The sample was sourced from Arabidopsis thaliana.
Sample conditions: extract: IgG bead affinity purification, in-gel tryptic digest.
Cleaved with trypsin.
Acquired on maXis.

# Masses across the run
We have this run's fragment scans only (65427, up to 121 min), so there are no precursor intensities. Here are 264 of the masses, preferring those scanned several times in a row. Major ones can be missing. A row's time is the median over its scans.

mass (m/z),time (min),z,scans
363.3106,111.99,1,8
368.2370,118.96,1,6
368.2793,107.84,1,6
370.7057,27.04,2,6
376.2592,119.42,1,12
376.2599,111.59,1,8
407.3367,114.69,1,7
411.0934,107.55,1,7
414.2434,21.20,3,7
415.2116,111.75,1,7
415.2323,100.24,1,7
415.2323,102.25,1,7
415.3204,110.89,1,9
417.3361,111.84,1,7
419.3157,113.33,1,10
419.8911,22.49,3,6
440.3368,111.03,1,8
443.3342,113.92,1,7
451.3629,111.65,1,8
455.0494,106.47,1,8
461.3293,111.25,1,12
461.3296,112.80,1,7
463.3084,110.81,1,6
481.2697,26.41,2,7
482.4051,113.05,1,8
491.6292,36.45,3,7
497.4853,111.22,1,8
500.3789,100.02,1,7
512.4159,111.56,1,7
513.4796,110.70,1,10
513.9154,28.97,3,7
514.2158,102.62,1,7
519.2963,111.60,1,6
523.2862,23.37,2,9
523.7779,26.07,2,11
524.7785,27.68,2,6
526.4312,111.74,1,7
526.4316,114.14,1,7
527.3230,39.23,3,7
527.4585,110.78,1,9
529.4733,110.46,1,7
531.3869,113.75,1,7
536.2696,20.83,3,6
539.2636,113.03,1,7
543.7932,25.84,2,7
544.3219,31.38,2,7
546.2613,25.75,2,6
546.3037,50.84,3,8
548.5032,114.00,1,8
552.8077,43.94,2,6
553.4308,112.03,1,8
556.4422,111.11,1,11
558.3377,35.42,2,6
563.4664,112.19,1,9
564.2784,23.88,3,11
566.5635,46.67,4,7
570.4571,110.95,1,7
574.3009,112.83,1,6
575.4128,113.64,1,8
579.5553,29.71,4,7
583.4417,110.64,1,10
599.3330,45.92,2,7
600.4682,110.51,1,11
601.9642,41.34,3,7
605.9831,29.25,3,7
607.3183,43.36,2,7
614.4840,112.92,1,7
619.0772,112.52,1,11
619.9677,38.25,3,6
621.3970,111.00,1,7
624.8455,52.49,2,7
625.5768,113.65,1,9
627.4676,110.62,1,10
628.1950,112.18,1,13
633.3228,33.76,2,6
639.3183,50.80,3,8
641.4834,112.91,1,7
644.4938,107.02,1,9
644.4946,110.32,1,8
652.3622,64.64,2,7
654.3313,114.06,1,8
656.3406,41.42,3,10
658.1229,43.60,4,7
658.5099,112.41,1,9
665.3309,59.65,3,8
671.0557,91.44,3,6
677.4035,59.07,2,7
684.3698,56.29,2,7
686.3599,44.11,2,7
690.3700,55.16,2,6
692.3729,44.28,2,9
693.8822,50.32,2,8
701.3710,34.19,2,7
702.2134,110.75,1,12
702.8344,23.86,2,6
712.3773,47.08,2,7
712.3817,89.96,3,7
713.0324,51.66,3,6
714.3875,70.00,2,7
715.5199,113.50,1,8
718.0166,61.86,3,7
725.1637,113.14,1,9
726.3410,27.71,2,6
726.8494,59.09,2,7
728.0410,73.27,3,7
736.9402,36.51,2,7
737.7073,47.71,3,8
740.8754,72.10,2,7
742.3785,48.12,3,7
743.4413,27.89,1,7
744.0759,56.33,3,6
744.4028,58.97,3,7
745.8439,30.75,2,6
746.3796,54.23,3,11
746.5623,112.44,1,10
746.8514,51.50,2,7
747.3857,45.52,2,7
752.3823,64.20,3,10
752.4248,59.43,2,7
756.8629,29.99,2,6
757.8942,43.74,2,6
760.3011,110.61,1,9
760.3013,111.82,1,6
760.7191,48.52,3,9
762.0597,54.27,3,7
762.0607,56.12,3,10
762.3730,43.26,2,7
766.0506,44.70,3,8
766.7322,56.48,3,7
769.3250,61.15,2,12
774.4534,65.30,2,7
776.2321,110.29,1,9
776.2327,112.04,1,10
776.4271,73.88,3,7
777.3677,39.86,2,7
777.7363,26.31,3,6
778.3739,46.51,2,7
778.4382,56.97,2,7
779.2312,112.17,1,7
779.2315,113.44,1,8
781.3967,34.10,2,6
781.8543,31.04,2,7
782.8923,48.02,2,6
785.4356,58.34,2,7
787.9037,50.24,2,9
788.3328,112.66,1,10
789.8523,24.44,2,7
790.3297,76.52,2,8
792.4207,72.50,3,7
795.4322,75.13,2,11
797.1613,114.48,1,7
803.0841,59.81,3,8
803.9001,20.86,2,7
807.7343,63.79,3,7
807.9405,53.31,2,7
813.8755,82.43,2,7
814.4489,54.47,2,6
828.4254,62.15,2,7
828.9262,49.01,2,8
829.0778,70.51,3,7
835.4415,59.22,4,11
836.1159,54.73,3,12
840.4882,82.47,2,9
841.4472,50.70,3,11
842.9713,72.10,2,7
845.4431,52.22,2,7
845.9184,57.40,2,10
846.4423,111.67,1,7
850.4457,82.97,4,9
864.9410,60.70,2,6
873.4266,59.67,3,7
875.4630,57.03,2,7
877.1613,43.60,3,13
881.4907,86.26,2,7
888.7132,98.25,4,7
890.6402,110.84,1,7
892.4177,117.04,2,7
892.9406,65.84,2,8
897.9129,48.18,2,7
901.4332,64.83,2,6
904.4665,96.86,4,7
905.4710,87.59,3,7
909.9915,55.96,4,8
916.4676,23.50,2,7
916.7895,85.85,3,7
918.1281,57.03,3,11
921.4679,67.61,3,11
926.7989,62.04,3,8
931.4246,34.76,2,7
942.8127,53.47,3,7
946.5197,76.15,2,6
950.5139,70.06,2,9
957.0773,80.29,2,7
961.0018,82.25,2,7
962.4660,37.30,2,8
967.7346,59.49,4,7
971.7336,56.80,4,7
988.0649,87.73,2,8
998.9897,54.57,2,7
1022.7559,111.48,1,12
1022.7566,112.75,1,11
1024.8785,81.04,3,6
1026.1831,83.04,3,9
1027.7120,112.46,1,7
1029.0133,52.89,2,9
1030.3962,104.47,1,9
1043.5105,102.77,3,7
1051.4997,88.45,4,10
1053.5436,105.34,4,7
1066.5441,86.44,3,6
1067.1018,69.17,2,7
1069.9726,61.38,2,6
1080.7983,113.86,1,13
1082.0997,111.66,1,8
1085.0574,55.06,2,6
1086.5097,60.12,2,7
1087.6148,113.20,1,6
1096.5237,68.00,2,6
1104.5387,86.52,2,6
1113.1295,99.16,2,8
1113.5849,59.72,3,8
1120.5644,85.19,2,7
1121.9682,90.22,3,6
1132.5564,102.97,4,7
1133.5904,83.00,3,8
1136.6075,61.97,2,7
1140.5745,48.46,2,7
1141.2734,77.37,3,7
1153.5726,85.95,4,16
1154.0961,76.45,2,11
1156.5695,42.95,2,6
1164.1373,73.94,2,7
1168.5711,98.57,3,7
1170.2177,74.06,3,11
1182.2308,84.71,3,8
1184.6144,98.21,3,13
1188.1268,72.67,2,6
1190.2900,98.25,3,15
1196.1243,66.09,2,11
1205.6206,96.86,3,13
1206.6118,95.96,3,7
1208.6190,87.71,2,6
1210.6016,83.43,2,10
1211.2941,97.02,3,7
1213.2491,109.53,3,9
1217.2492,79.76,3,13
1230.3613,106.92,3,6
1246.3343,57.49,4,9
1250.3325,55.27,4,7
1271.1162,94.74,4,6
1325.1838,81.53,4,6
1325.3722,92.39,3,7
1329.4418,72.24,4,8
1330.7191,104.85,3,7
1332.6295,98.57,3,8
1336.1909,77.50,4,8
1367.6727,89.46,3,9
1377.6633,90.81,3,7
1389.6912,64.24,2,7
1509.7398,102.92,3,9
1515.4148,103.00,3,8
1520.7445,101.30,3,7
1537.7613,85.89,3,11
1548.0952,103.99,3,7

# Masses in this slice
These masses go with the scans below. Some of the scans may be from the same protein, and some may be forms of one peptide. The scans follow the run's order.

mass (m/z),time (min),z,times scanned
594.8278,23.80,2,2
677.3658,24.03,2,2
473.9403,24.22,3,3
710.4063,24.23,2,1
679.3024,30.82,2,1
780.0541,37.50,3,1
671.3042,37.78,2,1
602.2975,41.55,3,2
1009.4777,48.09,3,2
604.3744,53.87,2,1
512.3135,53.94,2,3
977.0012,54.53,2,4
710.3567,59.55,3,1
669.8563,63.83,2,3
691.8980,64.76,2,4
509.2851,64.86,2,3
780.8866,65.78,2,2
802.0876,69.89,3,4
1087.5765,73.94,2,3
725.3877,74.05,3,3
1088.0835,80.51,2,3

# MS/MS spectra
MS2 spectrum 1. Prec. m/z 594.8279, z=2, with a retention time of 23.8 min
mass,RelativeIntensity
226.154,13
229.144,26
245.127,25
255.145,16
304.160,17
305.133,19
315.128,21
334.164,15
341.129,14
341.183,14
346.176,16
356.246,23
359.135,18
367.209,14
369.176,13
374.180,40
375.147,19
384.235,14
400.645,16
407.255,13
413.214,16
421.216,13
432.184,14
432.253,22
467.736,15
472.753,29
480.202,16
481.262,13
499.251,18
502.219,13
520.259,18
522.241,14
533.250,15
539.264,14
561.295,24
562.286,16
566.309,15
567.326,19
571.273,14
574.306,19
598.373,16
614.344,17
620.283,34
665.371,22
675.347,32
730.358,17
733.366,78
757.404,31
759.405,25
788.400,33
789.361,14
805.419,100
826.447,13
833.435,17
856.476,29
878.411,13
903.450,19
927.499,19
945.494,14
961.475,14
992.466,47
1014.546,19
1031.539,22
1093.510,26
Ranked matches:
1. LNRPFEVASR, probability 0.99
Protein: Trafficking protein particle complex II-specific subunit 130 homolog (TRS130, F4K0C4)
Matched peaks: 245.127 y2-NH3, 346.176 y6-NH3^2+, 356.246 a3, 367.209 b3-NH3, 384.235 b3, 432.253 y4, 472.753 y8-NH3^2+, 481.262 y8^2+, 499.251 b9-NH3^2+, 561.295 y5, 757.404 b6, 788.400 y7-NH3, 805.419 y7, 856.476 b7, 927.499 b8, 1014.546 b9

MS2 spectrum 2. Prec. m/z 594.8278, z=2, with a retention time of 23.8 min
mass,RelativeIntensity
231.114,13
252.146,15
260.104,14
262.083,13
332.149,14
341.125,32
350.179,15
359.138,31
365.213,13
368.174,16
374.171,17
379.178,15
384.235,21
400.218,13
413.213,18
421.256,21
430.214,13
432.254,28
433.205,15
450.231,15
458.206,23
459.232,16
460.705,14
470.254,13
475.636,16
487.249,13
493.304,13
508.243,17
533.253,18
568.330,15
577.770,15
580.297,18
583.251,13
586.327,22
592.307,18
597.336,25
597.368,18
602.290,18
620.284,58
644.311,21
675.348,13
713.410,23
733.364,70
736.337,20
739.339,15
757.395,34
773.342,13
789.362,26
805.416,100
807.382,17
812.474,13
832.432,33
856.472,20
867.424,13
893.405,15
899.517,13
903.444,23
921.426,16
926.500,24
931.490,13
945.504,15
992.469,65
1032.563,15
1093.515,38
Ranked matches:
1. LNRPFEVASR, probability 0.45
2. another sequence or form, probability 0.55
Protein: Trafficking protein particle complex II-specific subunit 130 homolog (TRS130, F4K0C4), if the peptide is right
Matched peaks: 384.235 b3, 432.254 y4, 757.395 b6, 805.416 y7

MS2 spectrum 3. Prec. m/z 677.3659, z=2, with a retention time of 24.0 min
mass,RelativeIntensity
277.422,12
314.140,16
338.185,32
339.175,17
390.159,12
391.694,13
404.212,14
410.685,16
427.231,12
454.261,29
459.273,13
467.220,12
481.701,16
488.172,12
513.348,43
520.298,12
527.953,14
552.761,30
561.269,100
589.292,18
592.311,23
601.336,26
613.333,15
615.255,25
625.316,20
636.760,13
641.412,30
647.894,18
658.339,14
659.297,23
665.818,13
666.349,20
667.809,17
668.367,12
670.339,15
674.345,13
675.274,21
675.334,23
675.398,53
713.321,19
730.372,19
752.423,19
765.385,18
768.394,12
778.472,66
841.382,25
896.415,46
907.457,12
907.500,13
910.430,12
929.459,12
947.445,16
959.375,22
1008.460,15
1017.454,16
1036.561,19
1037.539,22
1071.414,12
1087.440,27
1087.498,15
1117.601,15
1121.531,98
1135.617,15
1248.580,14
Ranked matches:
1. GLFEEHQPLKR, probability 0.99
Protein: Trafficking protein particle complex II-specific subunit 130 homolog (TRS130, F4K0C4)
Matched peaks: 454.261 y7^2+, 513.348 y4, 592.311 y9^2+, 641.412 y5, 668.367 p-H2O^2+, 713.321 b6, 778.472 y6, 841.382 b7, 907.500 y7, 1036.561 y8

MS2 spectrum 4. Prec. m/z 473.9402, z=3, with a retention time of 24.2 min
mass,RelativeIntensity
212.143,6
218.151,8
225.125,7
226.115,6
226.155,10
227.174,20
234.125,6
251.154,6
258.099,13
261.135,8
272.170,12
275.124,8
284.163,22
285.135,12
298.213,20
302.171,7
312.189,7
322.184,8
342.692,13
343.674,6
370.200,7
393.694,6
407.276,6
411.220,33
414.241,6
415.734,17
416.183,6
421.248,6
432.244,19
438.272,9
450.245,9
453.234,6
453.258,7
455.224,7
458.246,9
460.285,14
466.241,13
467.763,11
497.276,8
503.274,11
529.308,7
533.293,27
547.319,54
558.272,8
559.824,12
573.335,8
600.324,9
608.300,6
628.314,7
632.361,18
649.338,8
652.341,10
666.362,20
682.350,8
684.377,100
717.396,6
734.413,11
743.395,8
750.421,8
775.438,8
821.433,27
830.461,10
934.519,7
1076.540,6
Ranked matches:
1. STLLALHHSATLR, probability 0.99
Protein: 26S proteasome non-ATPase regulatory subunit 3 homolog B (RPN3B, Q9LQR8)
Matched peaks: 227.174 int. LL, 275.124 int. HH, 284.163 b3-H2O, 298.213 int. LLA, 302.171 b3, 322.184 int. ALH, 342.692 y6^2+, 411.220 y7^2+, 460.285 y4, 467.763 y8^2+, 529.308 y5-H2O, 547.319 y5, 559.824 y10^2+, 666.362 y6-H2O, 684.377 y6, 821.433 y7, 934.519 y8

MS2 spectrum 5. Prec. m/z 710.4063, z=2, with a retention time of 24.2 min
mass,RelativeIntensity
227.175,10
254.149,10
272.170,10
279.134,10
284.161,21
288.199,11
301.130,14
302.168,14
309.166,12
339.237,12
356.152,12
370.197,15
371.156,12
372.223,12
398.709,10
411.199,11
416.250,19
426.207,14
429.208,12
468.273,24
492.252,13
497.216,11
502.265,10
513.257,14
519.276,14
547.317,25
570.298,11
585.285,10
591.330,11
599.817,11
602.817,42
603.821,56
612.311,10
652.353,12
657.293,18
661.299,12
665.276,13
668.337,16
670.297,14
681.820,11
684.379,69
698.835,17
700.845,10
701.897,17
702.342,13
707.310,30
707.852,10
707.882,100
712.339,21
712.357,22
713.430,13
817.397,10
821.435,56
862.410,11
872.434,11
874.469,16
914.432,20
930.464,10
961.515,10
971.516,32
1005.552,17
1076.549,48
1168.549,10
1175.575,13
Same neutral mass as scan 4, at another charge and at about the same time. Recurring here: that scan's b3, y5, y6 and y7.
Ranked matches:
1. STLLALHHSATLR, probability 0.99
Protein: 26S proteasome non-ATPase regulatory subunit 3 homolog B (RPN3B, Q9LQR8)
Matched peaks: 284.161 b3-H2O, 288.199 y2, 302.168 b3, 372.223 y3-NH3, 468.273 b5-H2O, 547.317 y5, 684.379 y6, 701.897 p-NH3^2+, 821.435 y7, 1005.552 y9

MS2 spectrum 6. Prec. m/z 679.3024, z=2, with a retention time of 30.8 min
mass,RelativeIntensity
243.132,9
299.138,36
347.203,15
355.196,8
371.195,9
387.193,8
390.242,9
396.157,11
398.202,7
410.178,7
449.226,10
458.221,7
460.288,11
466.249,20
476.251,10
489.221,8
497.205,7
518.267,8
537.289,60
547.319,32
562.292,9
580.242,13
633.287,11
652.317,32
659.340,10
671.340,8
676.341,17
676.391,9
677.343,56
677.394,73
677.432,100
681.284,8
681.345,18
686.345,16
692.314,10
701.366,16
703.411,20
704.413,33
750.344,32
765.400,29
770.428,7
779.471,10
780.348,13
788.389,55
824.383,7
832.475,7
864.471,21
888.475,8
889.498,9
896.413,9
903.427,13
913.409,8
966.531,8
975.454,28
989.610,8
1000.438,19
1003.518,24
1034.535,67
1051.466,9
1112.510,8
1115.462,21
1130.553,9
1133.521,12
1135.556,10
Ranked matches:
1. IEDSYGIEM[+15.9949]ER, probability 0.90
Protein: Trafficking protein particle complex II-specific subunit 130 homolog (TRS130, F4K0C4)
Matched peaks: 243.132 b2, 580.242 y4, 686.345 y6-CH4SO, 750.344 y6, 913.409 y7, 1000.438 y8, 1051.466 y9-CH4SO, 1115.462 y9

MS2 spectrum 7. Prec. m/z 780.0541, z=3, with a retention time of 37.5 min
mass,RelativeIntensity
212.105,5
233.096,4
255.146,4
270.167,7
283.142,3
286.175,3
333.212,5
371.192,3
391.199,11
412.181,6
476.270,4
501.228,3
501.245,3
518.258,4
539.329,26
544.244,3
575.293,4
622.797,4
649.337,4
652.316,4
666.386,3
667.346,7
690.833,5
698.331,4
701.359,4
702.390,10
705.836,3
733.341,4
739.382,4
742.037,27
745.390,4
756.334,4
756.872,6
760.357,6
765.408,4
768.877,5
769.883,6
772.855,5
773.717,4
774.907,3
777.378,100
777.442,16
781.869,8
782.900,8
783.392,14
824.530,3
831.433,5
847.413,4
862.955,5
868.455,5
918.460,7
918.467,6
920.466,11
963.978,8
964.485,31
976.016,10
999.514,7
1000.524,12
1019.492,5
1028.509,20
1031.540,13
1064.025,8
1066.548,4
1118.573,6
Ranked matches:
1. GGPAESDDFMSYEKPTRPILK, probability 0.90
Protein: a variant or close relative of Trafficking protein particle complex II-specific subunit 130 homolog (TRS130, F4K0C4)
Matched peaks: 212.105 b3, 255.146 a4, 283.142 b4, 412.181 b5, 666.386 y11^2+, 742.037 y19^3+, 824.530 y7, 862.955 y14^2+, 920.466 y15^2+, 963.978 y16^2+, 1019.492 y17-H2O^2+, 1028.509 y17^2+, 1064.025 y18^2+

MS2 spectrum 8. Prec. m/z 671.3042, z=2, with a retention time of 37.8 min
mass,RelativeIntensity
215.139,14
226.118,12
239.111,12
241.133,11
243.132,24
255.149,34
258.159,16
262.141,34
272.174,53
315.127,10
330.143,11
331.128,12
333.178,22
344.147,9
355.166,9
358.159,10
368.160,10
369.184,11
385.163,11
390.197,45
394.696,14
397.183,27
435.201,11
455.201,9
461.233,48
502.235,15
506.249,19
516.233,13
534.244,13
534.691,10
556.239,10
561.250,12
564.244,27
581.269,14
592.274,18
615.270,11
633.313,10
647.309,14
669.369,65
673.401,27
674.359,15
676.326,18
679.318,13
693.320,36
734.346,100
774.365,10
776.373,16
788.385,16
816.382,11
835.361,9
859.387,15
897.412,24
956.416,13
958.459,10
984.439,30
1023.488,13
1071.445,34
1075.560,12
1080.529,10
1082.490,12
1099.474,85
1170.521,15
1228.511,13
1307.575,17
Compared with scan 6, the neutral mass is about 16.00 Da lighter. Shared peaks include scan 6's b2. Shifted by that mass: scan 6's y4 to 564.244, y6 to 734.346, y7 to 897.412, y8 to 984.439, y9 to 1099.474.
Ranked matches:
1. IEDSYGIEMER, probability 0.99
Protein: Trafficking protein particle complex II-specific subunit 130 homolog (TRS130, F4K0C4)
Matched peaks: 215.139 a2, 243.132 b2, 358.159 b3, 435.201 y3, 564.244 y4, 734.346 y6, 897.412 y7, 984.439 y8, 1099.474 y9, 1228.511 y10

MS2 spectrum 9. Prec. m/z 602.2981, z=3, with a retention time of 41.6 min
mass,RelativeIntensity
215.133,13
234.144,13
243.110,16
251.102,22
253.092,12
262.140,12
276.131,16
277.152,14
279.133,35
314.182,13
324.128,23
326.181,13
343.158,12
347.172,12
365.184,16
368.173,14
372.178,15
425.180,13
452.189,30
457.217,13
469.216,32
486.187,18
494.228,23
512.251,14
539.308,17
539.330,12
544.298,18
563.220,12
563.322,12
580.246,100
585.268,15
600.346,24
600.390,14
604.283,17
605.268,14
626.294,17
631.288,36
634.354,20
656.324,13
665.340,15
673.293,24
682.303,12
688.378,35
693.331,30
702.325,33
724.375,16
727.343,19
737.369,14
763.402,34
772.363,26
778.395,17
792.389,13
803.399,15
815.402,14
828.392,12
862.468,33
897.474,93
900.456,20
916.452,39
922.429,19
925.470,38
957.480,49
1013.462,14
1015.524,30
Ranked matches:
1. QAFQSEVVTLAHSEMK, probability 0.90
Protein: Trafficking protein particle complex II-specific subunit 130 homolog (TRS130, F4K0C4)
Matched peaks: 347.172 b3, 457.217 b4-H2O, 494.228 y4, 631.288 y5, 673.293 b6-H2O, 702.325 y6, 772.363 b7-H2O, 803.399 y14^2+, 815.402 y7, 916.452 y8, 1015.524 y9
Likely co-fragmented peptide: DHAQQIVNATTNFMSK, charge 3, m/z 602.30; its peaks: 234.144 y2, 253.092 b2, 324.128 b3, 365.184 y3, 452.189 b4, 512.251 y4, 580.246 b5, 626.294 y5, 693.331 b6, 727.343 y6, 828.392 y7

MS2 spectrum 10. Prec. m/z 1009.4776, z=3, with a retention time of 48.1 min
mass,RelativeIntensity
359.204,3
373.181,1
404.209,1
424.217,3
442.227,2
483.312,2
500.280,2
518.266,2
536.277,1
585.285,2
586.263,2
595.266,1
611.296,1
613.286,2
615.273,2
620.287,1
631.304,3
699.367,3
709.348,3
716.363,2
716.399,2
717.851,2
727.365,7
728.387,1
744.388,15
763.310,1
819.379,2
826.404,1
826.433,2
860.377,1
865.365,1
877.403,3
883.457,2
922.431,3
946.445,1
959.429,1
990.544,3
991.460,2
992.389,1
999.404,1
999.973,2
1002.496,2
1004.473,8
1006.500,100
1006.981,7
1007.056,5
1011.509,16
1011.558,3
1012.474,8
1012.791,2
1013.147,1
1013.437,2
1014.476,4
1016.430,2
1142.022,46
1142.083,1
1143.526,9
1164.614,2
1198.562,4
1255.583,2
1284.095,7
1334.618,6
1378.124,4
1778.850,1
Ranked matches:
1. ASLSTGNIPEM[+15.9949]FDGRPSFTEGSGLEASPR, probability 0.90
Protein: Trafficking protein particle complex II-specific subunit 130 homolog (TRS130, F4K0C4)
Matched peaks: 359.204 y3, 442.227 b5-H2O, 631.304 b7, 716.399 a8, 717.851 y14^2+, 727.365 b8-NH3, 744.388 b8, 946.445 y18-H2O^2+, 1142.022 y21^2+, 1198.562 y22^2+, 1255.583 y23^2+, 1284.095 y24^2+, 1334.618 b26^2+, 1378.124 b27^2+

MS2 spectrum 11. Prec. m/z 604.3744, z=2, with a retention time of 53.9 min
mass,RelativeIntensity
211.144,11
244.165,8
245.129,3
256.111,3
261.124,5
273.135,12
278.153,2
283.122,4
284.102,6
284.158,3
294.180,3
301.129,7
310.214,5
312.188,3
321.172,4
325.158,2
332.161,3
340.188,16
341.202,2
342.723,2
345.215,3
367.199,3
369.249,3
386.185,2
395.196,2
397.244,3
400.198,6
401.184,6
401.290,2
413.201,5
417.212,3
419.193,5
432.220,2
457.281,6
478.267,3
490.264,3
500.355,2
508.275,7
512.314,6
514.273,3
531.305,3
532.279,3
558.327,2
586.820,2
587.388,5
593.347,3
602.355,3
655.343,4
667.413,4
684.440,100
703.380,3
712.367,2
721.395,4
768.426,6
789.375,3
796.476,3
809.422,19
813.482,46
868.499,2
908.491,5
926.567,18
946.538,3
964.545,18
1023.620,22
Ranked matches:
1. ALPLEPSVLLR, probability 0.99
Protein: Trafficking protein particle complex II-specific subunit 130 homolog (TRS130, F4K0C4)
Matched peaks: 211.144 int. LP, 284.158 int. PSV, 340.188 int. PLE, 342.723 y6^2+, 397.244 int. PSVL, 401.290 y3, 413.201 int. EPSV, 500.355 y4, 512.314 y9^2+, 587.388 y5, 667.413 y6-NH3, 684.440 y6, 813.482 y7, 926.567 y8, 1023.620 y9
Likely co-fragmented peptide: FPPVIFYTPK, charge 2, m/z 604.84; its peaks: 244.165 y2, 245.129 b2, 345.215 y3, 508.275 y4, 655.343 y5, 768.426 y6, 964.545 y8

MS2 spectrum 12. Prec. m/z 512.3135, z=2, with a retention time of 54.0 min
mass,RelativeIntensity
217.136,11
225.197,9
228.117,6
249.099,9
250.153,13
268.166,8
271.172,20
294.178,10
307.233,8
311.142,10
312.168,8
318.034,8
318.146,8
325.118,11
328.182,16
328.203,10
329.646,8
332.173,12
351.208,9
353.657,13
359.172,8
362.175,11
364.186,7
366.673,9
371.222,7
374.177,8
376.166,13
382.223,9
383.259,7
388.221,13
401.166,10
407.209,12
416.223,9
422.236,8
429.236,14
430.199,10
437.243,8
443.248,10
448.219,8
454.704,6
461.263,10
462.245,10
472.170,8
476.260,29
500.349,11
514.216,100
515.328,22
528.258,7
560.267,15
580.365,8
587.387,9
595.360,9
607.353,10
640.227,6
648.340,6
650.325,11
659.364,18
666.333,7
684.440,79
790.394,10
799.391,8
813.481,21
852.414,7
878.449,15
Compared with scan 11, this peptide measures about 184.12 Da lighter. Recurring here: scan 11's y4, y5, y6 and y7.
Ranked matches:
1. PLEPSVLLR, probability 0.98
Protein: Trafficking protein particle complex II-specific subunit 130 homolog (TRS130, F4K0C4)
Matched peaks: 437.243 b4, 500.349 y4, 587.387 y5, 684.440 y6, 813.481 y7

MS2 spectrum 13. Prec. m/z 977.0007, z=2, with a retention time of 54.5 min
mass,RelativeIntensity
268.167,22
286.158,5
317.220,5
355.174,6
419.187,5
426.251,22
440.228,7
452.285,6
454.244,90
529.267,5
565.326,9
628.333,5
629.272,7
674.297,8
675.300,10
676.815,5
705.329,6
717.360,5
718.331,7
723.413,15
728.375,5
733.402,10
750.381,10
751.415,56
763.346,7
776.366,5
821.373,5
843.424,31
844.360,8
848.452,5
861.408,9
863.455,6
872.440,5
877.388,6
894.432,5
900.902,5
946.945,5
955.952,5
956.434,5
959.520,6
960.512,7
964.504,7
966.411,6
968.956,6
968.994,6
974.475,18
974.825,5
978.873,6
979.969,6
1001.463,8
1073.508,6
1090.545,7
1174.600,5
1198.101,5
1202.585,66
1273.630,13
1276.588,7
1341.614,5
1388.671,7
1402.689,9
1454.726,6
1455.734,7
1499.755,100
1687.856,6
Ranked matches:
1. PAVWPSLPQDASSEVLEK, probability 0.90
Protein: Trafficking protein particle complex II-specific subunit 130 homolog (TRS130, F4K0C4)
Matched peaks: 268.167 b3, 426.251 a4, 454.244 b4, 723.413 a7, 733.402 b7-H2O, 750.381 y14^2+, 751.415 b7, 843.424 y15^2+, 848.452 b8, 1202.585 y11, 1402.689 y13, 1499.755 y14

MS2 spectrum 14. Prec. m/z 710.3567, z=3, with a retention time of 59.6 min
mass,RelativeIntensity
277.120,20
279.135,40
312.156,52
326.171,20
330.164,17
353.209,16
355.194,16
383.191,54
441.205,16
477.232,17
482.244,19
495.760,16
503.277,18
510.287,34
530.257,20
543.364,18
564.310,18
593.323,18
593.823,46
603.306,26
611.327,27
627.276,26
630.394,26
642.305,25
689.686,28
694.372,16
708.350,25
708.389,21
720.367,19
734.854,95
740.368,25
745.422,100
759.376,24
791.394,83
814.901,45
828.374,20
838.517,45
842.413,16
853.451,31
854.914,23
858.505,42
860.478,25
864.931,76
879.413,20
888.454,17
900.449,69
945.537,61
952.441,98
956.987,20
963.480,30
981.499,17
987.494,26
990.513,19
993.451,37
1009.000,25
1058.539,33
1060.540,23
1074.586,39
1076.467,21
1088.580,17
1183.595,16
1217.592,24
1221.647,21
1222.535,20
Ranked matches:
1. ESLAFIFEMAHLHEDALR, probability 0.99
Protein: Trafficking protein particle complex II-specific subunit 130 homolog (TRS130, F4K0C4)
Matched peaks: 312.156 b3-H2O, 330.164 b3, 383.191 b4-H2O, 495.760 y8^2+, 530.257 b5-H2O, 603.306 y5, 734.854 y12^2+, 740.368 y6, 791.394 y13^2+, 853.451 y7, 864.931 y14^2+, 900.449 y15^2+, 956.987 y16^2+, 990.513 y8

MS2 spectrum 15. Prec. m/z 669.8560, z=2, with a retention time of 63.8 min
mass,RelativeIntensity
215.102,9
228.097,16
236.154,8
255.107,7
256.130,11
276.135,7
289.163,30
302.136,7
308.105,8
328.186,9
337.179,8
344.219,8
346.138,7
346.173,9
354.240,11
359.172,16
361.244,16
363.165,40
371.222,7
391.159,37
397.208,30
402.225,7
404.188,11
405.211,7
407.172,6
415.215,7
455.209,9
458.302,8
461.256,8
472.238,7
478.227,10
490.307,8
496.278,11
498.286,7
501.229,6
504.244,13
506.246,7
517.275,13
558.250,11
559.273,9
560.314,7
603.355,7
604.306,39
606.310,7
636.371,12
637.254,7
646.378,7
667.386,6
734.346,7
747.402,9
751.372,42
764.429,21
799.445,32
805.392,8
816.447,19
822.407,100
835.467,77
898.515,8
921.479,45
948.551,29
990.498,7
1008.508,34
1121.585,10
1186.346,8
Ranked matches:
1. [+42.0106]-ANYLAQFQTIK, probability 0.99
Protein: Trafficking protein particle complex II-specific subunit 130 homolog (TRS130, F4K0C4)
Matched peaks: 228.097 b2, 344.219 y3-NH3, 361.244 y3, 363.165 a3, 391.159 b3, 504.244 b4, 558.250 b5-NH3, 636.371 y5, 747.402 y6-NH3, 764.429 y6, 835.467 y7, 948.551 y8
Likely co-fragmented peptide: DVLSVAFSLDNR, charge 2, m/z 668.35; its peaks: 215.102 b2, 289.163 y2, 328.186 b3, 404.188 y3, 415.215 b4, 517.275 y4, 604.306 y5, 751.372 y6, 822.407 y7, 921.479 y8, 1008.508 y9

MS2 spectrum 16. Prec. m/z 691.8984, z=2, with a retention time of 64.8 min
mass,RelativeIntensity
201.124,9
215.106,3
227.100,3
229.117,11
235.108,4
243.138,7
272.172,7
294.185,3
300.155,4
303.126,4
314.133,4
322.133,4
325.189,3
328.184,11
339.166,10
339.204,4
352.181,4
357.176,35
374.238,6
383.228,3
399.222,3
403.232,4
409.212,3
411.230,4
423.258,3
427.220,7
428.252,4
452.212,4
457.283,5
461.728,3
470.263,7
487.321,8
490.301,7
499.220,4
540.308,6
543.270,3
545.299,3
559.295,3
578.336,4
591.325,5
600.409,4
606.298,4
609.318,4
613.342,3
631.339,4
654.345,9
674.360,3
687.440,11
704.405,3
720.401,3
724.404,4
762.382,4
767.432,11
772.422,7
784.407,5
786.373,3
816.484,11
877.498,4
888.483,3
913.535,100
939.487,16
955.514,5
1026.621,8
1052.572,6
Ranked matches:
1. DLQLPESILNIK, probability 0.99
Protein: Trafficking protein particle complex II-specific subunit 130 homolog (TRS130, F4K0C4)
Matched peaks: 201.124 a2, 229.117 b2, 314.133 int. PES, 339.166 b3-H2O, 339.204 int. QLP, 357.176 b3, 374.238 y3, 427.220 int. LPES, 428.252 int. SILN, 470.263 b4, 487.321 y4, 600.409 y5, 654.345 int. PESILN, 687.440 y6, 816.484 y7, 913.535 y8, 1026.621 y9

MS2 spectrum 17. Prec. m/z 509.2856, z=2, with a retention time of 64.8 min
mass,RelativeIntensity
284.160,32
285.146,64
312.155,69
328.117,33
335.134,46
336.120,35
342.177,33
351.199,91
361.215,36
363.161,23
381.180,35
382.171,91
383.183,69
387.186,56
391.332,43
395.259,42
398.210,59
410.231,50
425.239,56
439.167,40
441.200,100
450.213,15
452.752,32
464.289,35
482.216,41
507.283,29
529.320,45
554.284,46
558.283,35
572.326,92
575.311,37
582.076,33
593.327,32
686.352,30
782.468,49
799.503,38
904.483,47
Ranked matches:
1. [+26.0157]-IGDLELFGK, probability 0.80
2. another sequence or form, probability 0.20
Protein: 26S proteasome non-ATPase regulatory subunit 3 homolog B (RPN3B, Q9LQR8), if the peptide is right
Matched peaks: 284.160 a3, 312.155 b3, 351.199 y3, 425.239 b4, 464.289 y4, 554.284 b5, 575.311 y5-H2O, 593.327 y5

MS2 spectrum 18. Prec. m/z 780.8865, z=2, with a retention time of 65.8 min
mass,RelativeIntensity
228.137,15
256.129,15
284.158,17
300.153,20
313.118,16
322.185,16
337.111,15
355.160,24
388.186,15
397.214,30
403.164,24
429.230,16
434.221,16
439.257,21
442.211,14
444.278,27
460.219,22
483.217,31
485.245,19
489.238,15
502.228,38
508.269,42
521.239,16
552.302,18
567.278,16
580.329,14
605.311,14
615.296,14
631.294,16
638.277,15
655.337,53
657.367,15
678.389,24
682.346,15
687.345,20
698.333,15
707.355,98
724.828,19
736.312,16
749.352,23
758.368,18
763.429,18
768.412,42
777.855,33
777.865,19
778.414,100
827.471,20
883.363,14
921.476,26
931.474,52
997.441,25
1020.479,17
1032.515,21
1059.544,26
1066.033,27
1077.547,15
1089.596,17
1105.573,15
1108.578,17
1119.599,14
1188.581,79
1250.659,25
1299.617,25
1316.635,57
Ranked matches:
1. FPQEQYLFWFR, probability 0.99
Protein: Trafficking protein particle complex II-specific subunit 130 homolog (TRS130, F4K0C4)
Matched peaks: 322.185 y2, 355.160 int. PQE, 483.217 int. PQEQ, 502.228 b4, 508.269 y3, 655.337 y4, 698.333 y10-H2O^2+, 707.355 y10^2+, 768.412 y5, 931.474 y6, 1059.544 y7, 1188.581 y8, 1299.617 y9-NH3, 1316.635 y9

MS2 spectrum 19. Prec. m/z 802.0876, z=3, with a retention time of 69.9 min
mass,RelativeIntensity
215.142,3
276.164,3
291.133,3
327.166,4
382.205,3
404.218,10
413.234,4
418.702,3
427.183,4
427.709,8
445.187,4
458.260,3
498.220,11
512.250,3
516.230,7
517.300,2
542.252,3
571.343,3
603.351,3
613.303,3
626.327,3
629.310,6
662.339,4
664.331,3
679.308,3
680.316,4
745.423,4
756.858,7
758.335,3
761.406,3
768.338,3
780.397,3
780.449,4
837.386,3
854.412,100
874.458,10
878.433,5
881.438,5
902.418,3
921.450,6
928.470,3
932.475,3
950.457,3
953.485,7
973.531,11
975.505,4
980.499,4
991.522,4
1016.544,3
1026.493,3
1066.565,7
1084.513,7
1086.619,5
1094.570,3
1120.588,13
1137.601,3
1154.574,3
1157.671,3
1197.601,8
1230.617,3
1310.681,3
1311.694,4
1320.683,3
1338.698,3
Ranked matches:
1. LTGSVISSFLDFALVPGSEAHTR, probability 0.99
Protein: 26S proteasome non-ATPase regulatory subunit 3 homolog B (RPN3B, Q9LQR8)
Matched peaks: 215.142 b2, 276.164 y2, 418.702 y8-H2O^2+, 427.709 y8^2+, 458.260 b5, 571.343 b6, 613.303 y5, 745.423 b8, 837.386 y8-NH3, 854.412 y8, 874.458 b9-H2O, 953.485 y9, 1066.565 y10, 1120.588 b11, 1137.601 y11, 1320.683 b13-H2O, 1338.698 b13

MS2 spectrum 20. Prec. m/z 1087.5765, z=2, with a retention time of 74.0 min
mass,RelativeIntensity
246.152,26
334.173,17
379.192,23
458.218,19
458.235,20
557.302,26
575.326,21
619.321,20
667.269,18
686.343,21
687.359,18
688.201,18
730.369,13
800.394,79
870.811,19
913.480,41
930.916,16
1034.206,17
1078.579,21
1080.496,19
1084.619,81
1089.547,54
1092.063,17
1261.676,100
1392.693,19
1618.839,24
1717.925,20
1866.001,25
Ranked matches:
1. NPVFVENLPVEFILTTDAR, probability 0.90
Protein: Trafficking protein particle complex II-specific subunit 130 homolog (TRS130, F4K0C4)
Matched peaks: 246.152 y2, 458.235 b4, 557.302 b5, 686.343 b6, 800.394 b7, 913.480 b8, 1078.579 p-H2O^2+, 1261.676 y11

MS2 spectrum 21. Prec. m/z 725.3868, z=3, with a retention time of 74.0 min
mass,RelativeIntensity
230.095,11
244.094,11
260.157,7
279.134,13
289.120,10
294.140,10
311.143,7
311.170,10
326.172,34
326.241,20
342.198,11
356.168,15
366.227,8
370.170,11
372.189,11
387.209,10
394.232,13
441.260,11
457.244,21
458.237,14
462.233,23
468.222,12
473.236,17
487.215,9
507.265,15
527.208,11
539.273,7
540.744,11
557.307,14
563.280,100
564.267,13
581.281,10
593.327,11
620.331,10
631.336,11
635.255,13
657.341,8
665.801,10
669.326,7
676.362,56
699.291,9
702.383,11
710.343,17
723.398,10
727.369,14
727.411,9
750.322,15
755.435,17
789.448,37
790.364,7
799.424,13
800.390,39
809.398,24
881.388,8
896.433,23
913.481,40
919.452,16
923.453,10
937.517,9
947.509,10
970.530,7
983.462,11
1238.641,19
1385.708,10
The same neutral mass as scan 20, at another charge and at about the same time. Recurring here: scan 20's b4, b5, b7 and b8.
Ranked matches:
1. NPVFVENLPVEFILTTDAR, probability 0.99
Protein: Trafficking protein particle complex II-specific subunit 130 homolog (TRS130, F4K0C4)
Matched peaks: 244.094 int. EN, 294.140 b3-NH3, 311.170 b3, 326.172 int. PVE, 458.237 b4, 462.233 y4, 473.236 int. PVEF, 557.307 b5, 563.280 y5, 631.336 y11^2+, 669.326 b6-NH3, 676.362 y6, 789.448 y7, 800.390 b7, 896.433 b8-NH3, 913.481 b8, 1238.641 b11, 1385.708 b12

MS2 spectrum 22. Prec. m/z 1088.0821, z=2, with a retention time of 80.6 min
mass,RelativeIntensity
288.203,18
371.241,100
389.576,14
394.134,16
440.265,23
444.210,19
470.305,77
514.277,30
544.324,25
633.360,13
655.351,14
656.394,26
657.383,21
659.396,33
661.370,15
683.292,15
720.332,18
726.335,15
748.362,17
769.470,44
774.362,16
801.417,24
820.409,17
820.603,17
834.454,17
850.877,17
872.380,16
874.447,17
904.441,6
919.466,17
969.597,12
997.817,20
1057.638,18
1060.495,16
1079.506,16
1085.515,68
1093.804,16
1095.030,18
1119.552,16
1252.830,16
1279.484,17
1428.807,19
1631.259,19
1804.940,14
Ranked matches:
1. IVFSDWASNVSSILWVPVR, probability 0.90
Protein: Trafficking protein particle complex II-specific subunit 130 homolog (TRS130, F4K0C4)
Matched peaks: 371.241 y3, 470.305 y4, 656.394 y5, 748.362 b6, 769.470 y6, 969.597 y8, 1119.552 b10, 1804.940 b16

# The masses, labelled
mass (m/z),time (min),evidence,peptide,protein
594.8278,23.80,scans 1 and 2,LNRPFEVASR,TRS130
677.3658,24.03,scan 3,GLFEEHQPLKR,TRS130
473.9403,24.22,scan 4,STLLALHHSATLR,RPN3B
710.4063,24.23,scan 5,STLLALHHSATLR,RPN3B
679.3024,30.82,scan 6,IEDSYGIEM[+15.9949]ER,TRS130
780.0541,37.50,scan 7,GGPAESDDFMSYEKPTRPILK,a variant or close relative of TRS130
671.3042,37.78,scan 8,IEDSYGIEMER,TRS130
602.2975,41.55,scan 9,QAFQSEVVTLAHSEMK,TRS130
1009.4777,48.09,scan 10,ASLSTGNIPEM[+15.9949]FDGRPSFTEGSGLEASPR,TRS130
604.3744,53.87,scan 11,ALPLEPSVLLR,TRS130
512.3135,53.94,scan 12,PLEPSVLLR,TRS130
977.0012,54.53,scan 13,PAVWPSLPQDASSEVLEK,TRS130
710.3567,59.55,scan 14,ESLAFIFEMAHLHEDALR,TRS130
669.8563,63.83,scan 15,[+42.0106]-ANYLAQFQTIK,TRS130
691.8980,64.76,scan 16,DLQLPESILNIK,TRS130
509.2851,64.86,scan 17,[+26.0157]-IGDLELFGK (uncertain),"RPN3B, if the peptide is right"
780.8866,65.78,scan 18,FPQEQYLFWFR,TRS130
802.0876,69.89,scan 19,LTGSVISSFLDFALVPGSEAHTR,RPN3B
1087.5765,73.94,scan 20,NPVFVENLPVEFILTTDAR,TRS130
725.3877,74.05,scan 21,NPVFVENLPVEFILTTDAR,TRS130
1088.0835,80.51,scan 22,IVFSDWASNVSSILWVPVR,TRS130

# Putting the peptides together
- Scans 1, 3, 6, 7, 8, 9, 10, 11, 12, 13, 14, 15, 16, 18, 20, 21 and 22: 15 peptides of Trafficking protein particle complex II-specific subunit 130 homolog (TRS130, F4K0C4) or of its close relatives. Scan 2 may belong here too.
- Scans 4, 5 and 19: 2 peptides of 26S proteasome non-ATPase regulatory subunit 3 homolog B (RPN3B, Q9LQR8). These scans cover residues 61-83 and 182-194 of its 487 residues. Scan 17 may belong here too.